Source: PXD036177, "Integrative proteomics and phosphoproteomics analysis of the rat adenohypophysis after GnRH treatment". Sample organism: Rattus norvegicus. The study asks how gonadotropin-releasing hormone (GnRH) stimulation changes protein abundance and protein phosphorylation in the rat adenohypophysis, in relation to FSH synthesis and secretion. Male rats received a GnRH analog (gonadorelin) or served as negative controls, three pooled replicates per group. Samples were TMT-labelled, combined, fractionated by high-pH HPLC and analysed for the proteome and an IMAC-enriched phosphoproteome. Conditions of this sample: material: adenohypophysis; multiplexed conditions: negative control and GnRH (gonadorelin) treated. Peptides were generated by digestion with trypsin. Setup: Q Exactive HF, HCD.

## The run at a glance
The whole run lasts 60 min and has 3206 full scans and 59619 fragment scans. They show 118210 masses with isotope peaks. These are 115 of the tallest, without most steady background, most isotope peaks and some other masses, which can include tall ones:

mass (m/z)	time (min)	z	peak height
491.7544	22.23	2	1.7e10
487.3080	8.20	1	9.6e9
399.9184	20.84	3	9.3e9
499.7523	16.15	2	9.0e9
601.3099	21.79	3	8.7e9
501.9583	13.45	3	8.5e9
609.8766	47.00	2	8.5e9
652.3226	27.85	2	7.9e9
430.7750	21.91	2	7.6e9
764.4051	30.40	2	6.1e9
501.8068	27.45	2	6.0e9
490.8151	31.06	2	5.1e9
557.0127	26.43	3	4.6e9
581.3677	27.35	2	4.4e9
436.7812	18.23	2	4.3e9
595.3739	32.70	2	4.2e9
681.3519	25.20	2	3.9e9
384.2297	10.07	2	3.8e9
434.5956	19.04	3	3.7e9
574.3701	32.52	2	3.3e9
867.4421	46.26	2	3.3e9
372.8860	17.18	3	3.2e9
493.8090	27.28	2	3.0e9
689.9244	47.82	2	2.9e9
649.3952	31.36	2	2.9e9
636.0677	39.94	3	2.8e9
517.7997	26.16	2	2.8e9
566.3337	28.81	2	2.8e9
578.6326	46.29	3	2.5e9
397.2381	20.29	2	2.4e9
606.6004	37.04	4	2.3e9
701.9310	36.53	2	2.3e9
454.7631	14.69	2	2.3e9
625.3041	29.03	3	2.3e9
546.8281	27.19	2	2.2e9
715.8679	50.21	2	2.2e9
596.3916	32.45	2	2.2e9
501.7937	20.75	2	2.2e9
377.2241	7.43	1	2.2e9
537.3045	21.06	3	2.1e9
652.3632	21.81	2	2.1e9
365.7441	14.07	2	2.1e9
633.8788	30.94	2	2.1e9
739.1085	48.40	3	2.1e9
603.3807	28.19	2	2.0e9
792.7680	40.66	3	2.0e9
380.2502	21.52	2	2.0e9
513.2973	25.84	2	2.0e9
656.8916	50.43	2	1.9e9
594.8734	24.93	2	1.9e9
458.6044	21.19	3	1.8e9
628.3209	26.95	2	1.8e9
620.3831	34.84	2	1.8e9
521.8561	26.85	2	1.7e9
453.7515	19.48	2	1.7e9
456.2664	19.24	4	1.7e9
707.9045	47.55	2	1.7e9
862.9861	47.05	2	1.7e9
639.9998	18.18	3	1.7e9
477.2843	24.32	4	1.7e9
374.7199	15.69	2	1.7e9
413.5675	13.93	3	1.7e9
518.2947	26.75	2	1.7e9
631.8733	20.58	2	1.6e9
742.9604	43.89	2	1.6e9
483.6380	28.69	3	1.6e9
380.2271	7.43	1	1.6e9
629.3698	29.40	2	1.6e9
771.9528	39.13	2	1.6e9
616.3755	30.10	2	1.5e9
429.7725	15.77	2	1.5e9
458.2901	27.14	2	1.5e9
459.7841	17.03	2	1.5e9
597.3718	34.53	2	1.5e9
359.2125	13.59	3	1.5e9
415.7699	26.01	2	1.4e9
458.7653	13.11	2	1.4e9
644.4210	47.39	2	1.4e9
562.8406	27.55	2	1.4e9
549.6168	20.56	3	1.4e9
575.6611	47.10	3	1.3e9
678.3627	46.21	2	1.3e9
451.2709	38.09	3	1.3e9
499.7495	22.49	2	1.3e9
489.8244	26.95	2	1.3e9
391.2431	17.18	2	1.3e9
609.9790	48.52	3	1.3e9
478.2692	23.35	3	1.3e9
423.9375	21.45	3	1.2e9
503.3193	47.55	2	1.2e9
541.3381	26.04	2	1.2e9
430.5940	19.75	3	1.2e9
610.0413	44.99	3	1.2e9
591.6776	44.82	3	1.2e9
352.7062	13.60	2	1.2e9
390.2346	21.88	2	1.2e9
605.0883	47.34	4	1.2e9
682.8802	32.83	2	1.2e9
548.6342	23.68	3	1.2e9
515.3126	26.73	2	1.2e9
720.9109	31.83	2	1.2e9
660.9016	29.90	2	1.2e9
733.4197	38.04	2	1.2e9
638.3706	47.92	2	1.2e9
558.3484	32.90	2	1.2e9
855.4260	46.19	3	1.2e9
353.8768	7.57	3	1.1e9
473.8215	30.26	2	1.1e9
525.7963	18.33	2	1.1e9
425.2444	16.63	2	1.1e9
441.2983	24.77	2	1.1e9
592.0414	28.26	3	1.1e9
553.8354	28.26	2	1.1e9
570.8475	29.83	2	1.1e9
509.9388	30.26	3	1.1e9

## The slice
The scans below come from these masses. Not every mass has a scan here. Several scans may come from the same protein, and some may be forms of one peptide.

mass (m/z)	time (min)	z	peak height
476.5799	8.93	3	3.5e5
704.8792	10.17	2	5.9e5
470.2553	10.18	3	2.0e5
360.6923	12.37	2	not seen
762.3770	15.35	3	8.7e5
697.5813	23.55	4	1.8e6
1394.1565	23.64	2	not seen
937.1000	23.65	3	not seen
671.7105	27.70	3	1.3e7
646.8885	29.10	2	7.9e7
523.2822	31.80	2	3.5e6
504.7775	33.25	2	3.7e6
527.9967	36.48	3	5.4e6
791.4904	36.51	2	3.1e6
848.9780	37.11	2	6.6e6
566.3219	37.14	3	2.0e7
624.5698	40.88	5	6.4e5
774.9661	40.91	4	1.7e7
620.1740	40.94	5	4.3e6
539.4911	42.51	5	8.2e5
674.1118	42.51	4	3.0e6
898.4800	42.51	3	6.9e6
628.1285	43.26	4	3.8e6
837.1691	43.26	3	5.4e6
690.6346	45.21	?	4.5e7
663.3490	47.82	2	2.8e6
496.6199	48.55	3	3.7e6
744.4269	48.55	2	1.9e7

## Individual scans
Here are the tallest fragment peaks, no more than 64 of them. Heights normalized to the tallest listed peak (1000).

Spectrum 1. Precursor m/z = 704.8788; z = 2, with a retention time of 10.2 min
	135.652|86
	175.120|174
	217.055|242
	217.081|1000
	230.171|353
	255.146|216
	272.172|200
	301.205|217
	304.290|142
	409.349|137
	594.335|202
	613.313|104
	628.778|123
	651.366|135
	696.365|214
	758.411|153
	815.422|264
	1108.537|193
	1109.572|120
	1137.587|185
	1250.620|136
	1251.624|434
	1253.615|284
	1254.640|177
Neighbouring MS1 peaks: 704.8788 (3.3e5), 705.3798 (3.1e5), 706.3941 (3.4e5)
Peak annotations:
175.12: y1+
230.17: whole tag
255.15: y2-NH3+
272.17: y2+
301.21: b1+
594.34: y5+
613.31: b4-NH3+
651.37: y6+
696.37: prec-NH3++
758.41: b5+
815.42: b6+
1108.54: y10+
1137.59: b9+
Sequence: [TMT6plex]-ASQNQGPPQPR
Confidence in the match: near certain
Source protein: Melanoma-associated antigen D1 (Maged1, Q9ES73)

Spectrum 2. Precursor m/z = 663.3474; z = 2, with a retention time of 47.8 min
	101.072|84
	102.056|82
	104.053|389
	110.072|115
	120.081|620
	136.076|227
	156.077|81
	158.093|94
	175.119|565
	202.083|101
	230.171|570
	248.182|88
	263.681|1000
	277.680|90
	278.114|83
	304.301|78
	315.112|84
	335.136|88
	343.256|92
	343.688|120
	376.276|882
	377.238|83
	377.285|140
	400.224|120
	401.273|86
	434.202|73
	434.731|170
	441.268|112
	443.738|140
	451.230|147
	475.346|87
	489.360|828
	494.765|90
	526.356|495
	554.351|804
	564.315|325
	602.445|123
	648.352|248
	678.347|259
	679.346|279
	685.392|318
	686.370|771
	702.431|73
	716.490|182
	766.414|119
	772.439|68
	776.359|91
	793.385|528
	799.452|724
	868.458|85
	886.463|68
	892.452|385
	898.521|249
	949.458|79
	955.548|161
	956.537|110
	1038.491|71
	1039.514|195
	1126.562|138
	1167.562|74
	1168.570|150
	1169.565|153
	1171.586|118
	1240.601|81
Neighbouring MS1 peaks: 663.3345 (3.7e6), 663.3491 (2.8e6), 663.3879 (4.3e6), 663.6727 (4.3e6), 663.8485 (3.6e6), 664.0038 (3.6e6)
Peak annotations:
101.07: Q immonium
104.05: M immonium
120.08: F immonium
158.09: y1-NH3+
175.12: y1+
230.17: whole tag
377.24: b1+
648.35: y5+
678.35: b3+
949.46: y7+
1038.49: b6+
Sequence: [TMT6plex]-FWDMTQLR
Confidence in the match: near certain
Source protein: IK cytokine (Wdr55, A0A0H2UHX4)

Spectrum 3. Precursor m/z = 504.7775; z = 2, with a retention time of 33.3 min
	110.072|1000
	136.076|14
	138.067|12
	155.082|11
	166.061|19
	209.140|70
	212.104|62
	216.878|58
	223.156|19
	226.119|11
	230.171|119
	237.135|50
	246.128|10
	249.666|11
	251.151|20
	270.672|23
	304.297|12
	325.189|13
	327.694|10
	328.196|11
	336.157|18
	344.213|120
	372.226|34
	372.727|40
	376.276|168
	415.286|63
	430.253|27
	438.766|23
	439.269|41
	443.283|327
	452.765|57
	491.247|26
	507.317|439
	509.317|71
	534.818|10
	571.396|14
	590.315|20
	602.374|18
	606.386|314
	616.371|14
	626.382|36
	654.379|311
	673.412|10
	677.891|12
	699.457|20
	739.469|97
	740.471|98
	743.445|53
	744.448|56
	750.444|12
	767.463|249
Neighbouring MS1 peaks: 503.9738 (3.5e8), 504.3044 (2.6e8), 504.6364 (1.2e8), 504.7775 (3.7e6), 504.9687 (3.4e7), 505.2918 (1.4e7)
Peak annotations: -
Sequence: no peptide assigned

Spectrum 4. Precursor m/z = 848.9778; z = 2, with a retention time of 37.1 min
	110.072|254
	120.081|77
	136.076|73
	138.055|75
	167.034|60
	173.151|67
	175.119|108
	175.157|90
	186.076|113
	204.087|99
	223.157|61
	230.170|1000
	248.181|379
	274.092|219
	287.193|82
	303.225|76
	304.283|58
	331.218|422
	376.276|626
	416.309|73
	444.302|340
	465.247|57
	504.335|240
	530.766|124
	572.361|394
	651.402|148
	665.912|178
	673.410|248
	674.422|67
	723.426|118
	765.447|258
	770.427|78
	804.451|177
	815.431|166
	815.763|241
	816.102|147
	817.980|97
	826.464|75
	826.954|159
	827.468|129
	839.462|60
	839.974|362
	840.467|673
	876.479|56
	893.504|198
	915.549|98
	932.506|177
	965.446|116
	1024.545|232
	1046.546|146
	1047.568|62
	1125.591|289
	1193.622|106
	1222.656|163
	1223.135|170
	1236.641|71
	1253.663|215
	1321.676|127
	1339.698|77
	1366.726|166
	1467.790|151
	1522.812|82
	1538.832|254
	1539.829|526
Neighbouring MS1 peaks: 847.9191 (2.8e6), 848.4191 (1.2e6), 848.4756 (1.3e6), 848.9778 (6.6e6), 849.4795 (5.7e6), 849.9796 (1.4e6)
Peak annotations:
120.08: F immonium
230.17: whole tag
303.23: a1+
331.22: b1+
376.28: y1+
416.31: a2+
444.30: b2+
504.34: y2+
572.36: b3+
651.40: y3+
673.41: b4+
765.45: y4+
804.45: b5+
839.97: prec-H2O++
840.47: prec-NH3++
876.48: y5-NH3+
893.50: y5+
932.51: b6+
1024.55: y6+
1046.55: b7+
1125.59: y7+
1193.62: b8+
1253.66: y8+
1321.68: b9+
1366.73: y9+
Sequence: [TMT6plex]-TLQTMQNFQK[TMT6plex]
Confidence in the match: near certain
Source protein: Charged multivesicular body protein 2B (Chmp2b, A0A8I6AB52)

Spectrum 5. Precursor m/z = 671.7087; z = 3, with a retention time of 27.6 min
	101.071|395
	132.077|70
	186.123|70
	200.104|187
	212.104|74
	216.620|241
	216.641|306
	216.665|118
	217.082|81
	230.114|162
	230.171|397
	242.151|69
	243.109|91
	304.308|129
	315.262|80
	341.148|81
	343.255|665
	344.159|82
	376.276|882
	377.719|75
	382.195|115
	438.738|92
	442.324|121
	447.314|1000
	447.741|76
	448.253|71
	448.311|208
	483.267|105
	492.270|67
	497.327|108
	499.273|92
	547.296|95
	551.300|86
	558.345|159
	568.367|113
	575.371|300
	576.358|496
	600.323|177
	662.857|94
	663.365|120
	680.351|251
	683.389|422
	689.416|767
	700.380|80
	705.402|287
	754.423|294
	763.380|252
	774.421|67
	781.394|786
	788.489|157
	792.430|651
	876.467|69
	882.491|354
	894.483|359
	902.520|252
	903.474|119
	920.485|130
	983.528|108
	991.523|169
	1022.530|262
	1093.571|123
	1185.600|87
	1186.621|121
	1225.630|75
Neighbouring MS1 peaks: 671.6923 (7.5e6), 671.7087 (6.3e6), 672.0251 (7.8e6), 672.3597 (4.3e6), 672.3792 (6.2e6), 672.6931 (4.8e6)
Peak annotations:
101.07: Q immonium
200.10: int. AQ
212.10: int. QT-H2O
230.11: int. QT
230.17: whole tag
243.11: int. QN
315.26: a1+
341.15: int. PGAD
343.26: b1+
344.16: int. TQN
376.28: y1+
447.31: y2+
497.33: b3+
558.35: y3-NH3+
568.37: b4+
575.37: y3+
683.39: b5+
689.42: y4+
754.42: b6+
788.49: y5+
882.49: b7+
902.52: y6+
983.53: b8+
1093.57: b9-H2O+
1225.63: b10+
Sequence: [TMT6plex]-IPGADAQTQNVNQAK[TMT6plex]
Confidence in the match: near certain
Source protein: Melanoma-associated antigen D1 (Maged1, Q9ES73)
Another precursor seems to contribute: [TMT6plex]-YASETLQAQSEEAK[TMT6plex], 3+, precursor 671.69. Ions: b3+ 551.30, y3+ 576.36, y4+ 705.40, b5+ 781.39, y5+ 792.43, b6+ 894.48, y6+ 920.49, y7+ 991.52, b7+ 1022.53

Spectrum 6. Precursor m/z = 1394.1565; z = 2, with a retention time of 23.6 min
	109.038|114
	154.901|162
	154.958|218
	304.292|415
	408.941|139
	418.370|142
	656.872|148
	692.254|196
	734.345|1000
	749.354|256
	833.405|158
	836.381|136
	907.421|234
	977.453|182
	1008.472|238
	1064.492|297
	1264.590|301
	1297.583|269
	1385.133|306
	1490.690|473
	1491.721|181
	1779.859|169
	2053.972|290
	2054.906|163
Peak annotations:
734.35: y8+
749.35: b5+
833.41: y9+
836.38: b6+
907.42: b7+
977.45: y11+
1008.47: b8+
1064.49: y12+
1264.59: y14+
1297.58: b11+
1385.13: prec-H2O++
1490.69: y16+
1779.86: y19+
2053.97: b19+
Sequence: [TMT6plex]-SSSEESATTTSPESISGSVPSSGSSGR
Confidence in the match: very likely
Source protein: UV excision repair protein RAD23 (Rad23a, A6IY71)

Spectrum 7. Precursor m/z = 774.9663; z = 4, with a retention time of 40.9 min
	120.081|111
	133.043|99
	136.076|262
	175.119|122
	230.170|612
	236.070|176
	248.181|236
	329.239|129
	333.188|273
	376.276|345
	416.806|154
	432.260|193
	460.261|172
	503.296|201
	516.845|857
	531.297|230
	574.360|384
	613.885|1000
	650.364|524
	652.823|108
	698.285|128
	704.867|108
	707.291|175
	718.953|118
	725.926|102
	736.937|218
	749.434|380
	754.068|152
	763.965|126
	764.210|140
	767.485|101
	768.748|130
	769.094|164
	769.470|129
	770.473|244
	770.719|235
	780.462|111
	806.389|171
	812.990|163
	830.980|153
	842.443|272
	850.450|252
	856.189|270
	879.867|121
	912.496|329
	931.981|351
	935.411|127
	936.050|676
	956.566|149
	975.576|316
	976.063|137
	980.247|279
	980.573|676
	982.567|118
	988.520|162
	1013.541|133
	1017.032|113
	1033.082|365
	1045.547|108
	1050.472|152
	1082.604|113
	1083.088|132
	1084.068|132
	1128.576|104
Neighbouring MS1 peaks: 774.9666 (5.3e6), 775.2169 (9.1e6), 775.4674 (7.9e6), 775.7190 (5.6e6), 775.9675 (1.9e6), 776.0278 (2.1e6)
Peak annotations:
230.17: whole tag
376.28: y1+
416.81: y3++
460.26: b2+
516.85: y5++
531.30: b3+
574.36: y6++
613.89: b8++
718.95: b10++
736.94: y9++
769.47: b11++
780.46: y10++
812.99: b12++
830.98: y11++
856.19: y18+++
879.87: y19+++
936.05: y13++
975.58: b15++
1033.08: b16++
Sequence: [TMT6plex]-TEAPVAAK[TMT6plex]PLTSPLDDAEVK[TMT6plex]K[TMT6plex]
Confidence in the match: near certain
Source protein: Vesicle-associated membrane protein-associated protein B (Vapb, Q9Z269)
Another precursor seems to contribute: [TMT6plex]-VTM[Oxidation]NDEDM[Oxidation]DTYVFAVGTR, 3+, precursor 775.69. Ions: y1+ 175.12, y3+ 333.19, y4+ 432.26, y5+ 503.30, y6+ 650.36, y7+ 749.43, b5+ 806.39, y8+ 912.50, y9+ 1013.54, y10+ 1128.58

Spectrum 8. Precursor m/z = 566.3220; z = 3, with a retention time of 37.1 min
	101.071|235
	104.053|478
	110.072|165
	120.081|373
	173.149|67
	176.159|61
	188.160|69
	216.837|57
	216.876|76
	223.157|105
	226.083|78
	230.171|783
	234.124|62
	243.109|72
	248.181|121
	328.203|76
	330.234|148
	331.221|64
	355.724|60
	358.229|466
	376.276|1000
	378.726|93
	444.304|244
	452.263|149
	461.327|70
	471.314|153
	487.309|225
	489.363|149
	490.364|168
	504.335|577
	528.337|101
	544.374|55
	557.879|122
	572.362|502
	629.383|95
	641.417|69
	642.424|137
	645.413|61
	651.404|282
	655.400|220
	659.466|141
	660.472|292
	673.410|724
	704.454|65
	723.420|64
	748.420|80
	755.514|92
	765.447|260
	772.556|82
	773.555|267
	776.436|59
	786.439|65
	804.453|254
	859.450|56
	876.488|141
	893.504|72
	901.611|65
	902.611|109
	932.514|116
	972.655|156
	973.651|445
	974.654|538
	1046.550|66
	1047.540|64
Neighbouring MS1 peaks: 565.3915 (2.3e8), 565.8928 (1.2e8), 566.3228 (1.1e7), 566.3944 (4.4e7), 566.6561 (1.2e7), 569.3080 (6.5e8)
The same neutral mass as scan 4, at another charge and at about the same time. The peaks in common include scan 4's b5+, b6+, b7+, y1+, y2+, y3+, y4+ and y5+.
Peak annotations:
101.07: Q immonium
104.05: M immonium
120.08: F immonium
230.17: whole tag
243.11: int. QN
331.22: b1+
376.28: y1+
444.30: b2+
487.31: y2-NH3+
504.34: y2+
544.37: a3+
572.36: b3+
645.41: a4+
651.40: y3+
655.40: b4-H2O+
673.41: b4+
748.42: y4-NH3+
765.45: y4+
786.44: b5-H2O+
804.45: b5+
876.49: y5-NH3+
893.50: y5+
932.51: b6+
1046.55: b7+
Sequence: [TMT6plex]-TLQTMQNFQK[TMT6plex]
Confidence in the match: near certain
Source protein: Charged multivesicular body protein 2B (Chmp2b, A0A8I6AB52)

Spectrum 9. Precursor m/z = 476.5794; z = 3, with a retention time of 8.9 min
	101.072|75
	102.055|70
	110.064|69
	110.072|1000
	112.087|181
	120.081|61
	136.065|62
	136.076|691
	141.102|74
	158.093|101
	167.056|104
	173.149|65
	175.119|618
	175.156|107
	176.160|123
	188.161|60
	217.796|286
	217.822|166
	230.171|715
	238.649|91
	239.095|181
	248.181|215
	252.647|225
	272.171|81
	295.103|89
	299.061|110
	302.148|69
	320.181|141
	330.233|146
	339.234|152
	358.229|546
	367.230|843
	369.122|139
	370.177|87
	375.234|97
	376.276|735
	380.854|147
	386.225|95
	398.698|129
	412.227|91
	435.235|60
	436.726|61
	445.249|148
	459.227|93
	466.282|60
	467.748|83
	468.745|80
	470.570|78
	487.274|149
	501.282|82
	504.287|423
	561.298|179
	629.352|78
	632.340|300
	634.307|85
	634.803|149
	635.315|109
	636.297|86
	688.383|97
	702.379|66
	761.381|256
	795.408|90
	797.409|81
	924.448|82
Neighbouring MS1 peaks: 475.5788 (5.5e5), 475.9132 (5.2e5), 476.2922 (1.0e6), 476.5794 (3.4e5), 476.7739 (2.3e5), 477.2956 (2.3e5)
Peak annotations:
102.06: E immonium
110.07: H immonium
112.09: R-NH3 immonium
136.08: Y immonium
158.09: y1-NH3+
175.12: y1+
230.17: whole tag
252.65: b2++
339.23: a1+
367.23: b1+
375.23: y3+
398.70: b4++
470.57: prec-H2O+++
504.29: b2+
561.30: y5+
632.34: y6+
761.38: y7+
924.45: b6+
Sequence: [TMT6plex]-HHYQ[Deamidated]AGESLR
Confidence in the match: near certain
Source protein: Seizure 6-like protein 2 (Sez6l2, A6I9J3)

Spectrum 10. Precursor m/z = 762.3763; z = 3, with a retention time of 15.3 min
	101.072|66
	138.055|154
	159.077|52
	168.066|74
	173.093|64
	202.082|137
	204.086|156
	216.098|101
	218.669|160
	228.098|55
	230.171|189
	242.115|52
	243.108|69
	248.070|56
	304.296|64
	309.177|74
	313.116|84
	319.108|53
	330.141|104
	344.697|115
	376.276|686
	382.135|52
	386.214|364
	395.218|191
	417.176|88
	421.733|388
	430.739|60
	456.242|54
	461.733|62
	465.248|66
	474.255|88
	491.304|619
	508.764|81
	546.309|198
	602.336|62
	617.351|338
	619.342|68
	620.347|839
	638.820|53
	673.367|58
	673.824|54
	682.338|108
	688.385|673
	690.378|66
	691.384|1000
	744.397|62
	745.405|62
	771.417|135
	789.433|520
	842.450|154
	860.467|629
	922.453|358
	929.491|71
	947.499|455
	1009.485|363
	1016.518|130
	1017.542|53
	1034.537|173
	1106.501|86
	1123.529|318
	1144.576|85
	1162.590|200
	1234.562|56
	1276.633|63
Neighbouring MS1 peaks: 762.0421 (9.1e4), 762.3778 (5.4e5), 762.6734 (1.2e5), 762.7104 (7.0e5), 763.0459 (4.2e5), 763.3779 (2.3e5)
Peak annotations:
101.07: Q immonium
159.08: int. AS
173.09: int. AT
202.08: int. NS
216.10: int. SQ
230.17: whole tag
243.11: int. QN
248.07: int. SC[Carbamidomethyl]
319.11: int. SC[Carbamidomethyl]A
330.14: int. SQN
376.28: y1+
417.18: int. SSQN
461.73: y6++
491.30: y2+
546.31: b3+
602.34: y3-H2O+
617.35: b4+
620.35: y3+
673.37: y4-H2O+
688.39: b5+
691.38: y4+
771.42: b6-H2O+
789.43: b6+
860.47: b7+
922.45: y6+
929.49: b8-H2O+
947.50: b8+
1009.49: y7+
1016.52: b9-H2O+
1034.54: b9+
1106.50: y8-NH3+
1123.53: y8+
1144.58: b10-H2O+
1162.59: b10+
1234.56: y9-NH3+
1276.63: b11+
Sequence: [TMT6plex]-STQAATASSQNSC[Carbamidomethyl]AAEDK[TMT6plex]
Confidence in the match: near certain
Source protein: Glycine amidinotransferase, mitochondrial (Gatm, P50442)

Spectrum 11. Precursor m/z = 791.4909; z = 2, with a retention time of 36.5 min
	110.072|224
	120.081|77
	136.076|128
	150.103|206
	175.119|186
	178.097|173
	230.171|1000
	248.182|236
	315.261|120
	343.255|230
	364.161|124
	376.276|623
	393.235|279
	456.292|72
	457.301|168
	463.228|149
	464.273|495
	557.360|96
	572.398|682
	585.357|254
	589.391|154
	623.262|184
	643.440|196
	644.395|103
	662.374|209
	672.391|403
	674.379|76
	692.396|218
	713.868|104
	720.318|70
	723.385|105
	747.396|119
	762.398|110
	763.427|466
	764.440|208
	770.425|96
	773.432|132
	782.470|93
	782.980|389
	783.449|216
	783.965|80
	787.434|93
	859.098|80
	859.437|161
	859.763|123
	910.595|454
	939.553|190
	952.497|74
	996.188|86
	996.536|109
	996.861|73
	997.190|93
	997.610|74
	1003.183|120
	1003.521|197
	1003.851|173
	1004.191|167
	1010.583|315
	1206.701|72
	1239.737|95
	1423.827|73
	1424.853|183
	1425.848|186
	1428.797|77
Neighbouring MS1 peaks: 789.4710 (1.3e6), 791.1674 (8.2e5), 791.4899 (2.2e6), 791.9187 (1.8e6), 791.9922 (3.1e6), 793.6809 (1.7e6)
Peak annotations:
230.17: whole tag
315.26: a1+
343.26: b1+
376.28: y1+
457.30: b2+
557.36: a3+
572.40: y3+
585.36: b3+
643.44: y4+
644.40: a4+
672.39: b4+
782.98: prec-NH3++
910.60: y7+
939.55: b7+
997.61: y8+
1010.58: b8+
1206.70: b10+
1239.74: y10+
Sequence: [TMT6plex]-LNQSPGLAPVK[TMT6plex]
Confidence in the match: near certain
Source protein: Activity-dependent neuroprotector homeobox protein (Adnp, Q9JKL8)

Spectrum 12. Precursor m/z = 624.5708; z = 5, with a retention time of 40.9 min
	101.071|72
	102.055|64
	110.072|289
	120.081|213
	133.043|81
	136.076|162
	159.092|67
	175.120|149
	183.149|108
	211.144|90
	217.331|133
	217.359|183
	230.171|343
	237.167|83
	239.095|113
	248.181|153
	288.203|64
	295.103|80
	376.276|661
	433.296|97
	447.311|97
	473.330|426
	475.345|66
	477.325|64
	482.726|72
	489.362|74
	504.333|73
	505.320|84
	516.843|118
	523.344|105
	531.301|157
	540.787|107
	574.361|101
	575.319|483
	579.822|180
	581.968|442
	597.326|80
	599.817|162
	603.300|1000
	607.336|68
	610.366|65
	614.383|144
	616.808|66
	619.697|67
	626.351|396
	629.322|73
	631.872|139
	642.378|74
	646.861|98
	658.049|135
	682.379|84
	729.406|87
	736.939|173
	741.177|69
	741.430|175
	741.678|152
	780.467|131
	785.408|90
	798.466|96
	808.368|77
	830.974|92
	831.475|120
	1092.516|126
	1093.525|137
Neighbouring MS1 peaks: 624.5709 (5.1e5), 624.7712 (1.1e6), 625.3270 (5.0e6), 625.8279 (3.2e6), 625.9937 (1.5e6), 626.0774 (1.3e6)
Peak annotations: -
Sequence: no reliable match

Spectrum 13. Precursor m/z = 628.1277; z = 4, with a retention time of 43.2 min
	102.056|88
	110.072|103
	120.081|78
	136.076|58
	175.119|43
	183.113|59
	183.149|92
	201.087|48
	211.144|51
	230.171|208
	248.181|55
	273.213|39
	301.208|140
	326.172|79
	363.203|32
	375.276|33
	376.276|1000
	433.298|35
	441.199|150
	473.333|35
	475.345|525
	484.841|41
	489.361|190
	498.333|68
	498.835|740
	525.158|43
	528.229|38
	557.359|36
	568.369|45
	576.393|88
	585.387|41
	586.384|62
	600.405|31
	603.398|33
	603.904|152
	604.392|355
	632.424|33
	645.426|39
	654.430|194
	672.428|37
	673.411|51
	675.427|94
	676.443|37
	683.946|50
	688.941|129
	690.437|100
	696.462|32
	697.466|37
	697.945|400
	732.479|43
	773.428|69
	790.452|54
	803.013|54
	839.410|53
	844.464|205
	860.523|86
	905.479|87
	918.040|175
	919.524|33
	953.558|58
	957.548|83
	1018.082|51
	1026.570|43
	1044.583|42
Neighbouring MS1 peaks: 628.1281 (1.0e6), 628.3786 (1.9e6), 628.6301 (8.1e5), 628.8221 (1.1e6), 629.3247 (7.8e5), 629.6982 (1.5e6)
Peak annotations:
102.06: E immonium
183.15: int. PL-CO
201.09: int. AE
211.14: int. PL
230.17: whole tag
273.21: a1+
301.21: b1+
326.17: int. PLD
376.28: y1+
441.20: int. PLDD
475.35: y2+
498.84: b6++
568.37: b4+
603.90: b8++
604.39: y3+
645.43: b9-H2O++
654.43: b9++
675.43: y4+
688.94: b10-H2O++
696.46: int. PVAAK[TMT6plex]
697.95: b10++
773.43: y5-NH3+
790.45: y5+
803.01: b12++
860.52: b13++
905.48: y6+
918.04: b14++
953.56: b15++
1018.08: b16++
Sequence: [TMT6plex]-APVAAK[TMT6plex]PLTSPLDDAEVK[TMT6plex]
Confidence in the match: near certain
Source protein: Vesicle-associated membrane protein-associated protein B (Vapb, Q9Z269)

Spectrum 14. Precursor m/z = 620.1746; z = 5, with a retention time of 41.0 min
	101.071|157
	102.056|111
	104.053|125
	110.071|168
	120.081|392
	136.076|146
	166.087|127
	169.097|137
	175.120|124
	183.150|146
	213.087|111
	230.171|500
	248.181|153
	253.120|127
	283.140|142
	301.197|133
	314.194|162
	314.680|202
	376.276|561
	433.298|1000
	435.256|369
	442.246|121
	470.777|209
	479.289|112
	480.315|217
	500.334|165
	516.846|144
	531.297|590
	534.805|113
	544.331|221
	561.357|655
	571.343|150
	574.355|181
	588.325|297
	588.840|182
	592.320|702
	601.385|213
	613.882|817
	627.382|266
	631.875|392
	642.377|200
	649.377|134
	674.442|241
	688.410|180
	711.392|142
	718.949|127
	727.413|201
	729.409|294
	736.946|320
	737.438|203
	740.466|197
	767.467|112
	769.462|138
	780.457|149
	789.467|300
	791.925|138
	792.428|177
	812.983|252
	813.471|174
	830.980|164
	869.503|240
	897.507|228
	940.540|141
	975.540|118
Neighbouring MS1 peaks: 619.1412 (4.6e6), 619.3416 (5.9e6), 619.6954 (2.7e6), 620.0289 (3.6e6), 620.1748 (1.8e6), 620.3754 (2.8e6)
The same neutral mass as scan 7, in a different charge state and at about the same time. The peaks in common include that scan's b11++, b12++, y1+, y5++, y6++, y9++, y10++ and y11++.
Peak annotations:
102.06: E immonium
230.17: whole tag
376.28: y1+
442.25: b2-H2O+
516.85: y5++
531.30: b3+
574.36: y6++
613.88: b8++
631.88: y7++
688.41: y8++
718.95: b10++
727.41: b5+
736.95: y9++
769.46: b11++
780.46: y10++
812.98: b12++
830.98: y11++
869.50: b7+
Sequence: [TMT6plex]-TEAPVAAK[TMT6plex]PLTSPLDDAEVK[TMT6plex]K[TMT6plex]
Confidence in the match: near certain
Source protein: Vesicle-associated membrane protein-associated protein B (Vapb, Q9Z269)

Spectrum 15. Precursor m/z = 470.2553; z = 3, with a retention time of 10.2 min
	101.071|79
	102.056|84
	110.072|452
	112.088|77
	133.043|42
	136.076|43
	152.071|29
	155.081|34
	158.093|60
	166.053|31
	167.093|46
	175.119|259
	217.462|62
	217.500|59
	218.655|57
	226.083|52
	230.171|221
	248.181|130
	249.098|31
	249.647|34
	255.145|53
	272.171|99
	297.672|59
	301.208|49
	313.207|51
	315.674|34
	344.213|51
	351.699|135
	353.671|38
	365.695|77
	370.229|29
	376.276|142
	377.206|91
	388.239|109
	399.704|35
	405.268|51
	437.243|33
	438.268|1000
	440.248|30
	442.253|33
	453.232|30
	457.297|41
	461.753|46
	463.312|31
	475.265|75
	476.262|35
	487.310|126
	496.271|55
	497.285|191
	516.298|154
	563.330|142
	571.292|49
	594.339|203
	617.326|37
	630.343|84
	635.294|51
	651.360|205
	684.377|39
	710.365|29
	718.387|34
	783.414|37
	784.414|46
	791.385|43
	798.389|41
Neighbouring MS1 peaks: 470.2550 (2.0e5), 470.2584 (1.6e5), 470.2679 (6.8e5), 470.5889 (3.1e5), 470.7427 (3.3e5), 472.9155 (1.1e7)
The same neutral mass as scan 1, at another charge and at about the same time. The peaks in common include scan 1's b1+, y1+, y2+, y5+ and y6+.
Peak annotations:
101.07: Q immonium
112.09: R-NH3 immonium
158.09: y1-NH3+
175.12: y1+
230.17: whole tag
255.15: y2-NH3+
272.17: y2+
297.67: y5++
301.21: b1+
370.23: b2-H2O+
388.24: b2+
497.29: y4+
516.30: b3+
594.34: y5+
630.34: b4+
651.36: y6+
798.39: b6-NH3+
Sequence: [TMT6plex]-ASQNQGPPQPR
Confidence in the match: near certain
Source protein: Melanoma-associated antigen D1 (Maged1, Q9ES73)

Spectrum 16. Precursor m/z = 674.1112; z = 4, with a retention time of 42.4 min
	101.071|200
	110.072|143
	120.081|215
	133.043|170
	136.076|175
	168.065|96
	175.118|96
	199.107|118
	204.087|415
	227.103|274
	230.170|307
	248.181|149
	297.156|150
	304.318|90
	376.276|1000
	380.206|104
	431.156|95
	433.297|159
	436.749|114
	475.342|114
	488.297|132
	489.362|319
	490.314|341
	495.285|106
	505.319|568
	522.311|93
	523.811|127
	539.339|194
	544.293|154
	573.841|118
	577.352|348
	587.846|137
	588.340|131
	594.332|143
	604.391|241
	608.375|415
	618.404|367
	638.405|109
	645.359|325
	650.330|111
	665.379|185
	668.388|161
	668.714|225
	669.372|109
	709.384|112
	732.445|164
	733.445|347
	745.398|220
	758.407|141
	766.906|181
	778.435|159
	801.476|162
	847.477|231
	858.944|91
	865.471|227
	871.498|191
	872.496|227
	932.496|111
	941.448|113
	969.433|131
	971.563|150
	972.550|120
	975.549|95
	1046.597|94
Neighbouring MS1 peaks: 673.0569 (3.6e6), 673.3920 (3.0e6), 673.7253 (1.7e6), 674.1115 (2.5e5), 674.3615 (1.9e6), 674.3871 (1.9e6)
Peak annotations:
101.07: Q immonium
110.07: H immonium
133.04: C(cam) immonium
230.17: whole tag
376.28: y1+
488.30: y2-NH3+
495.29: b2+
505.32: y2+
522.31: b7++
608.38: b3+
618.40: y3+
665.38: b10++
745.40: b11++
778.44: y4+
865.47: y5+
Sequence: [TMT6plex]-HQLPPLQTNAC[Carbamidomethyl]PELSC[Carbamidomethyl]LEK[TMT6plex]
Confidence in the match: near certain
Source protein: Protein HEXIM1 (Hexim1, Q5M9G1)
Another precursor seems to contribute: [TMT6plex]-VM[Oxidation]PNAIVQSVGVSGGK[TMT6plex], 3+, precursor 673.06. Ions: y2+ 433.30, y4+ 577.35, y6+ 733.45, b5+ 758.41, b6+ 871.50

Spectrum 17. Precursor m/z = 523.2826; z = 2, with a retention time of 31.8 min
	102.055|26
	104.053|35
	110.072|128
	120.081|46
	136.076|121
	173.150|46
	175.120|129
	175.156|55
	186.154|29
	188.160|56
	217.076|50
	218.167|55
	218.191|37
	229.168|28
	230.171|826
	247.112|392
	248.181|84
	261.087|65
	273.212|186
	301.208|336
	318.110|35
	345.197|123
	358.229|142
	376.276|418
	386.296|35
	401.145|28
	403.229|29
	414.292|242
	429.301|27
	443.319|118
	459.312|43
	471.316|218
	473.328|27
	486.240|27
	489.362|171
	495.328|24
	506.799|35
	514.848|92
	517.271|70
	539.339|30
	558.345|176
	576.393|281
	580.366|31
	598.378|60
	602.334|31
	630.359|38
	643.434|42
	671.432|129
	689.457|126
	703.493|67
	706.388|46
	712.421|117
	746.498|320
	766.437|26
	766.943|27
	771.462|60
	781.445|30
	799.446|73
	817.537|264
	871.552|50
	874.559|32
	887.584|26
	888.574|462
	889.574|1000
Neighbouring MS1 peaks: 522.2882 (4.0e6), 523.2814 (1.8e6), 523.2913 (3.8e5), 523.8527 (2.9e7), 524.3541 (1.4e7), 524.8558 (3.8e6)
Peak annotations:
104.05: M immonium
230.17: whole tag
247.11: y2+
273.21: a1+
301.21: b1+
386.30: a2+
414.29: b2+
580.37: b4-H2O+
598.38: b4+
712.42: b5+
771.46: a6+
781.45: b6-H2O+
799.45: b6+
Sequence: [TMT6plex]-ALPSNSPM
Confidence in the match: very likely
Source protein: Vesicle-associated membrane protein-associated protein B (Vapb, Q9Z269)

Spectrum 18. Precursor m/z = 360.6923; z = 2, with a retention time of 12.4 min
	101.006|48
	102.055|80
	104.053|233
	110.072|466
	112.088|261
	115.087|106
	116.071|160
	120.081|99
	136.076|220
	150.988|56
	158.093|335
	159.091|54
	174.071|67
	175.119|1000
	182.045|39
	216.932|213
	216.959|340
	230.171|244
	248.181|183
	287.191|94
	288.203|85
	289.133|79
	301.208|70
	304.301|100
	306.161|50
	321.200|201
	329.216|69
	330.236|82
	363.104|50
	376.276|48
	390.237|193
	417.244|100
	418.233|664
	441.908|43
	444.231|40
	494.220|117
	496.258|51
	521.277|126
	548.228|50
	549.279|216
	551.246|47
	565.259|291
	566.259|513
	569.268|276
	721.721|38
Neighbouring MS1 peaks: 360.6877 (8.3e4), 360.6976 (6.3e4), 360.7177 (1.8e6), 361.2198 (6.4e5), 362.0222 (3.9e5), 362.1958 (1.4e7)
Peak annotations: -
Sequence: unknown

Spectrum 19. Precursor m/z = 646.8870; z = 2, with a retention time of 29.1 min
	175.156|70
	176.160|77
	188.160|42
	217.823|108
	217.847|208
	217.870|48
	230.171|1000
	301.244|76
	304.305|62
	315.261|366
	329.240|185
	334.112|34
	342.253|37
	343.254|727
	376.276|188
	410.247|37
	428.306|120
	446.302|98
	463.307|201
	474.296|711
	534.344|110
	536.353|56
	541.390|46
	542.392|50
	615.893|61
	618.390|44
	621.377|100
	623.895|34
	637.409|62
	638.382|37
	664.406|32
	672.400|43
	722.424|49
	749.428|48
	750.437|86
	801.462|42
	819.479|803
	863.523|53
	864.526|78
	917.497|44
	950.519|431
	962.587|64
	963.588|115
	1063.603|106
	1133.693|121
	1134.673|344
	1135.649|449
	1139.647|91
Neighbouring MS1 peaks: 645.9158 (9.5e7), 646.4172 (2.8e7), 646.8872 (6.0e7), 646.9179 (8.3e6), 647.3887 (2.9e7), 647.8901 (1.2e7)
Peak annotations:
230.17: whole tag
315.26: a1+
343.25: b1+
376.28: y1+
410.25: y6++
446.30: a2+
463.31: y2+
474.30: b2+
534.34: y3+
621.38: y4+
672.40: b4+
722.42: y5+
801.46: y6-H2O+
819.48: y6+
917.50: b7+
950.52: y7+
Sequence: [TMT6plex]-IMPTSASK[TMT6plex]
Confidence in the match: near certain
Source protein: Vesicle-associated membrane protein-associated protein B (Vapb, Q9Z269)

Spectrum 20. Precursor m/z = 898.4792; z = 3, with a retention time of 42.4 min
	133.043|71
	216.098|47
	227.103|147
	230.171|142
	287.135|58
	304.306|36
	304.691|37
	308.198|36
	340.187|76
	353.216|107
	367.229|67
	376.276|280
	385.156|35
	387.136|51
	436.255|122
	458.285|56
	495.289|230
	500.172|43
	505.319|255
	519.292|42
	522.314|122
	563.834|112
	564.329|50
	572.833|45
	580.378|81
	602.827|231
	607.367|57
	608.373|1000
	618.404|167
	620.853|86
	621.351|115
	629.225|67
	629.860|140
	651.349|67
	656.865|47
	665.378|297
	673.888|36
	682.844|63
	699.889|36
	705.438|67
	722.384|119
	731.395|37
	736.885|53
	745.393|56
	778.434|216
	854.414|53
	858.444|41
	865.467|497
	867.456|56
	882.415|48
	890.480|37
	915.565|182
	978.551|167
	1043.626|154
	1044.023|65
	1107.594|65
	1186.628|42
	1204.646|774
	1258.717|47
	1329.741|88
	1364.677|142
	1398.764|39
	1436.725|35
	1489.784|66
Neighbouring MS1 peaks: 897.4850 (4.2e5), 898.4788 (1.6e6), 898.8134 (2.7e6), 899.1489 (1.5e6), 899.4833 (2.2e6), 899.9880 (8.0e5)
The same neutral mass as scan 16, in a different charge state and at about the same time. Shared peaks include that scan's b7++, b10++, b11++, y1+, y2+, y3+, y4+ and y5+.
Peak annotations:
133.04: C(cam) immonium
216.10: int. TN
227.10: int. PE
230.17: whole tag
287.14: int. TNA
304.69: b3++
308.20: int. LPP
340.19: int. PEL
353.22: b4++
367.23: b1+
376.28: y1+
387.14: int. C[Carbamidomethyl]PE
436.26: int. QLPP
458.29: b6++
495.29: b2+
505.32: y2+
522.31: b7++
563.83: b8-H2O++
564.33: b8-NH3++
572.83: b8++
580.38: a3+
602.83: y8++
608.37: b3+
618.40: y3+
620.85: b9-H2O++
621.35: b9-NH3++
629.86: b9++
651.35: int. PPLQTN
656.87: b10-NH3++
665.38: b10++
682.84: y9++
736.89: b11-NH3++
745.39: b11++
778.43: y4+
858.44: b13++
865.47: y5+
915.57: b6+
978.55: y6+
1043.63: b7+
1107.59: y7+
1186.63: y8-H2O+
1204.65: y8+
1258.72: b9+
1329.74: b10+
1364.68: y9+
1489.78: b11+
Sequence: [TMT6plex]-HQLPPLQTNAC[Carbamidomethyl]PELSC[Carbamidomethyl]LEK[TMT6plex]
Confidence in the match: near certain
Source protein: Protein HEXIM1 (Hexim1, Q5M9G1)

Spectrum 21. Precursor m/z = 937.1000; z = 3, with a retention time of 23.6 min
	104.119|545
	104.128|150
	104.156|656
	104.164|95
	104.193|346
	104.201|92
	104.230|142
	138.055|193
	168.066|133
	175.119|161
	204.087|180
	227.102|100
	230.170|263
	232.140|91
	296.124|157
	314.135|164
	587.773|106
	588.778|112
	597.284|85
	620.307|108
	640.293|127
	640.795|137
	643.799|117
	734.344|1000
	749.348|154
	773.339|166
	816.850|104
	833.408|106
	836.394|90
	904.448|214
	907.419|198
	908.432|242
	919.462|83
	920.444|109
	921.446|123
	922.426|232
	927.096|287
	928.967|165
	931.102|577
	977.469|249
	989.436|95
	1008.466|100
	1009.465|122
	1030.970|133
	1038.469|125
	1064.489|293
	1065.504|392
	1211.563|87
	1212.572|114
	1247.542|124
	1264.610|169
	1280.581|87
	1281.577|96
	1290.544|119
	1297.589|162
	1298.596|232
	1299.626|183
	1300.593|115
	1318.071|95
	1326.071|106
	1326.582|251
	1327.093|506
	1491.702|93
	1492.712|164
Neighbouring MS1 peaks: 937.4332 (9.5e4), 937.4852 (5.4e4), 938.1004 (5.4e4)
Relative to scan 6, the neutral mass is about 21.98 Da heavier. Recurring here: scan 6's b7+, b8+, b11+, y8+, y9+, y11+, y12+ and y14+.
Peak annotations:
175.12: y1+
230.17: whole tag
232.14: y2+
620.31: b4+
734.34: y8+
749.35: b5+
833.41: y9+
907.42: b7+
920.44: y10+
921.45: y10+ 13C
931.10: prec-H2O+++
977.47: y11+
1008.47: b8+
1009.47: b8+ 13C
1030.97: y22++
1064.49: y12+
1264.61: y14+
1297.59: b11+
1298.60: b11+ 13C
Sequence: [TMT6plex]-SSSEESATTTSPESISGSVPSSGSSGR plus a sodium ion in place of a proton (+21.982 Da), site not determined
Confidence in the match: very likely
Source protein: UV excision repair protein RAD23 (Rad23a, A6IY71)

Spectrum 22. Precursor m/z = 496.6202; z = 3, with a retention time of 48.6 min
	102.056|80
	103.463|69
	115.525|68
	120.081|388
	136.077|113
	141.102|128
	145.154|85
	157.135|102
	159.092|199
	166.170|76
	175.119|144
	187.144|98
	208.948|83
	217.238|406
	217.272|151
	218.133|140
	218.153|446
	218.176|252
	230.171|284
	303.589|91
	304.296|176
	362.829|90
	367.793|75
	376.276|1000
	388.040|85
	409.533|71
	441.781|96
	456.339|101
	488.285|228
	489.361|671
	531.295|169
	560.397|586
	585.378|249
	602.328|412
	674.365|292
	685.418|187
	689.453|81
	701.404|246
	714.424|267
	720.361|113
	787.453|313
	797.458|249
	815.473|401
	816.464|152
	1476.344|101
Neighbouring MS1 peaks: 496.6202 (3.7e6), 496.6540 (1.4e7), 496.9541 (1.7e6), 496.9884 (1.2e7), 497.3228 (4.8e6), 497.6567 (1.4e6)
Peak annotations:
102.06: E immonium
159.09: W immonium
175.12: y1+
230.17: whole tag
488.29: y4+
531.30: b3+
602.33: b4+
674.37: y5+
701.40: b5+
787.45: y6+
Sequence: [TMT6plex]-ATEAVLWEALR
Confidence in the match: near certain
Source protein: Melanoma-associated antigen D1 (Maged1, Q9ES73)
Another precursor seems to contribute: [TMT6plex]-IIEETLALK[TMT6plex], 3+, precursor 496.65. Ions: y1+ 376.28, b2+ 456.34, y2+ 489.36, y3+ 560.40, b3+ 585.38, b4+ 714.42, b5+ 815.47

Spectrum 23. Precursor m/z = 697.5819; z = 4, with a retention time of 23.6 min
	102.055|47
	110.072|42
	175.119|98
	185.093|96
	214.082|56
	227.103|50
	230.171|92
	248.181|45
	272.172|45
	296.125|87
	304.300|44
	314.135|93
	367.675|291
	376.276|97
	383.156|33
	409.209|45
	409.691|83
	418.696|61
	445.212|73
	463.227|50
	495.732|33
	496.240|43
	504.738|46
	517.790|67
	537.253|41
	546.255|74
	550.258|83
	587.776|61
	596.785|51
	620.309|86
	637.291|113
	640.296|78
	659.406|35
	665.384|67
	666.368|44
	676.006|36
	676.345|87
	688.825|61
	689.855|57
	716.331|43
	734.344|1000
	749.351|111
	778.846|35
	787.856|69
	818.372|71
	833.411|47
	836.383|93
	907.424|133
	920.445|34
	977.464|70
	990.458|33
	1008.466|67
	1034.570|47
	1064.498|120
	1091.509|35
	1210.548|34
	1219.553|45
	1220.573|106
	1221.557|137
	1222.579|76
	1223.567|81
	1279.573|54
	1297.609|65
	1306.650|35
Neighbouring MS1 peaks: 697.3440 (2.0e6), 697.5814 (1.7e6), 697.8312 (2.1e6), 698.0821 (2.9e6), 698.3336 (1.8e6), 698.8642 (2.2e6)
Same neutral mass as scan 6, in a different charge state and at about the same time. Recurring here: scan 6's b5+, b6+, b7+, b8+, y8+, y9+, y11+ and y12+.
Peak annotations:
102.06: E immonium
175.12: y1+
185.09: int. SP
227.10: int. PE
230.17: whole tag
296.13: int. SPE-H2O
314.14: int. SPE
367.68: y8++
445.21: y5-H2O+
463.23: y5+
550.26: y6+
620.31: b4+
637.29: y7+
688.83: y15-NH3++
716.33: y8-H2O+
734.34: y8+
749.35: b5+
818.37: b6-H2O+
833.41: y9+
836.38: b6+
907.42: b7+
920.45: y10+
977.46: y11+
990.46: b8-H2O+
1008.47: b8+
1064.50: y12+
1091.51: b9-H2O+
Sequence: [TMT6plex]-SSSEESATTTSPESISGSVPSSGSSGR
Confidence in the match: near certain
Source protein: UV excision repair protein RAD23 (Rad23a, A6IY71)

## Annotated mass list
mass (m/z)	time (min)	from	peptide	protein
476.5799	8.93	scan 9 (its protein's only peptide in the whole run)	[TMT6plex]-HHYQ[Deamidated]AGESLR	Sez6l2 (rests on one peptide)
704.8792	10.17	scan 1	[TMT6plex]-ASQNQGPPQPR	Maged1
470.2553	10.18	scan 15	[TMT6plex]-ASQNQGPPQPR	Maged1
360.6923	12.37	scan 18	unknown	-
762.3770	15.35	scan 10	[TMT6plex]-STQAATASSQNSC[Carbamidomethyl]AAEDK[TMT6plex]	Gatm
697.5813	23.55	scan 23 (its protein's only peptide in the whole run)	[TMT6plex]-SSSEESATTTSPESISGSVPSSGSSGR	Rad23a (rests on one peptide)
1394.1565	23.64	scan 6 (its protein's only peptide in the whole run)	[TMT6plex]-SSSEESATTTSPESISGSVPSSGSSGR	Rad23a (rests on one peptide)
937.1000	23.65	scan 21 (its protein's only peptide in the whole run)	[TMT6plex]-SSSEESATTTSPESISGSVPSSGSSGR with a sodium ion in place of a proton (+21.982 Da); the site is not settled	Rad23a (rests on one peptide)
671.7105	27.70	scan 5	[TMT6plex]-IPGADAQTQNVNQAK[TMT6plex]	Maged1
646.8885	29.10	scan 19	[TMT6plex]-IMPTSASK[TMT6plex]	Vapb
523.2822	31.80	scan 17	[TMT6plex]-ALPSNSPM	Vapb
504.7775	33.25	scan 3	unknown	-
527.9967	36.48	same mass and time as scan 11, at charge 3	[TMT6plex]-LNQSPGLAPVK[TMT6plex]	Adnp
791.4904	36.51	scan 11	[TMT6plex]-LNQSPGLAPVK[TMT6plex]	Adnp
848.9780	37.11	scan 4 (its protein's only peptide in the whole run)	[TMT6plex]-TLQTMQNFQK[TMT6plex]	Chmp2b (rests on one peptide)
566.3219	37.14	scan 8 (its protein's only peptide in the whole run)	[TMT6plex]-TLQTMQNFQK[TMT6plex]	Chmp2b (rests on one peptide)
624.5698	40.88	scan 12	unknown	-
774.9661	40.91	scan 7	[TMT6plex]-TEAPVAAK[TMT6plex]PLTSPLDDAEVK[TMT6plex]K[TMT6plex]	Vapb
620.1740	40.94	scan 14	[TMT6plex]-TEAPVAAK[TMT6plex]PLTSPLDDAEVK[TMT6plex]K[TMT6plex]	Vapb
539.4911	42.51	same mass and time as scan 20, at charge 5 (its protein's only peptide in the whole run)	[TMT6plex]-HQLPPLQTNAC[Carbamidomethyl]PELSC[Carbamidomethyl]LEK[TMT6plex]	Hexim1 (rests on one peptide)
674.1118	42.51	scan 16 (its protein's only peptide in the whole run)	[TMT6plex]-HQLPPLQTNAC[Carbamidomethyl]PELSC[Carbamidomethyl]LEK[TMT6plex]	Hexim1 (rests on one peptide)
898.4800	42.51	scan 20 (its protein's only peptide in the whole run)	[TMT6plex]-HQLPPLQTNAC[Carbamidomethyl]PELSC[Carbamidomethyl]LEK[TMT6plex]	Hexim1 (rests on one peptide)
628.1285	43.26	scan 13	[TMT6plex]-APVAAK[TMT6plex]PLTSPLDDAEVK[TMT6plex]	Vapb
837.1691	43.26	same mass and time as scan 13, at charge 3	[TMT6plex]-APVAAK[TMT6plex]PLTSPLDDAEVK[TMT6plex]	Vapb
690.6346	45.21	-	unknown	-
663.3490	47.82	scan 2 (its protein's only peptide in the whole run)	[TMT6plex]-FWDMTQLR	Wdr55 (rests on one peptide)
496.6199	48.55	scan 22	[TMT6plex]-ATEAVLWEALR	Maged1
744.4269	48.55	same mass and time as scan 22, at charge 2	[TMT6plex]-ATEAVLWEALR	Maged1

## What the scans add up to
- Scans 1, 5, 15 and 22: 3 peptides of Melanoma-associated antigen D1 (Maged1, Q9ES73). These scans cover residues 191-205, 453-463 and 574-584 of its 775 residues.
- Scans 7, 13, 14, 17 and 19: 4 peptides of Vesicle-associated membrane protein-associated protein B (Vapb, Q9Z269). These scans cover residues 140-168 and 201-208 of its 243 residues.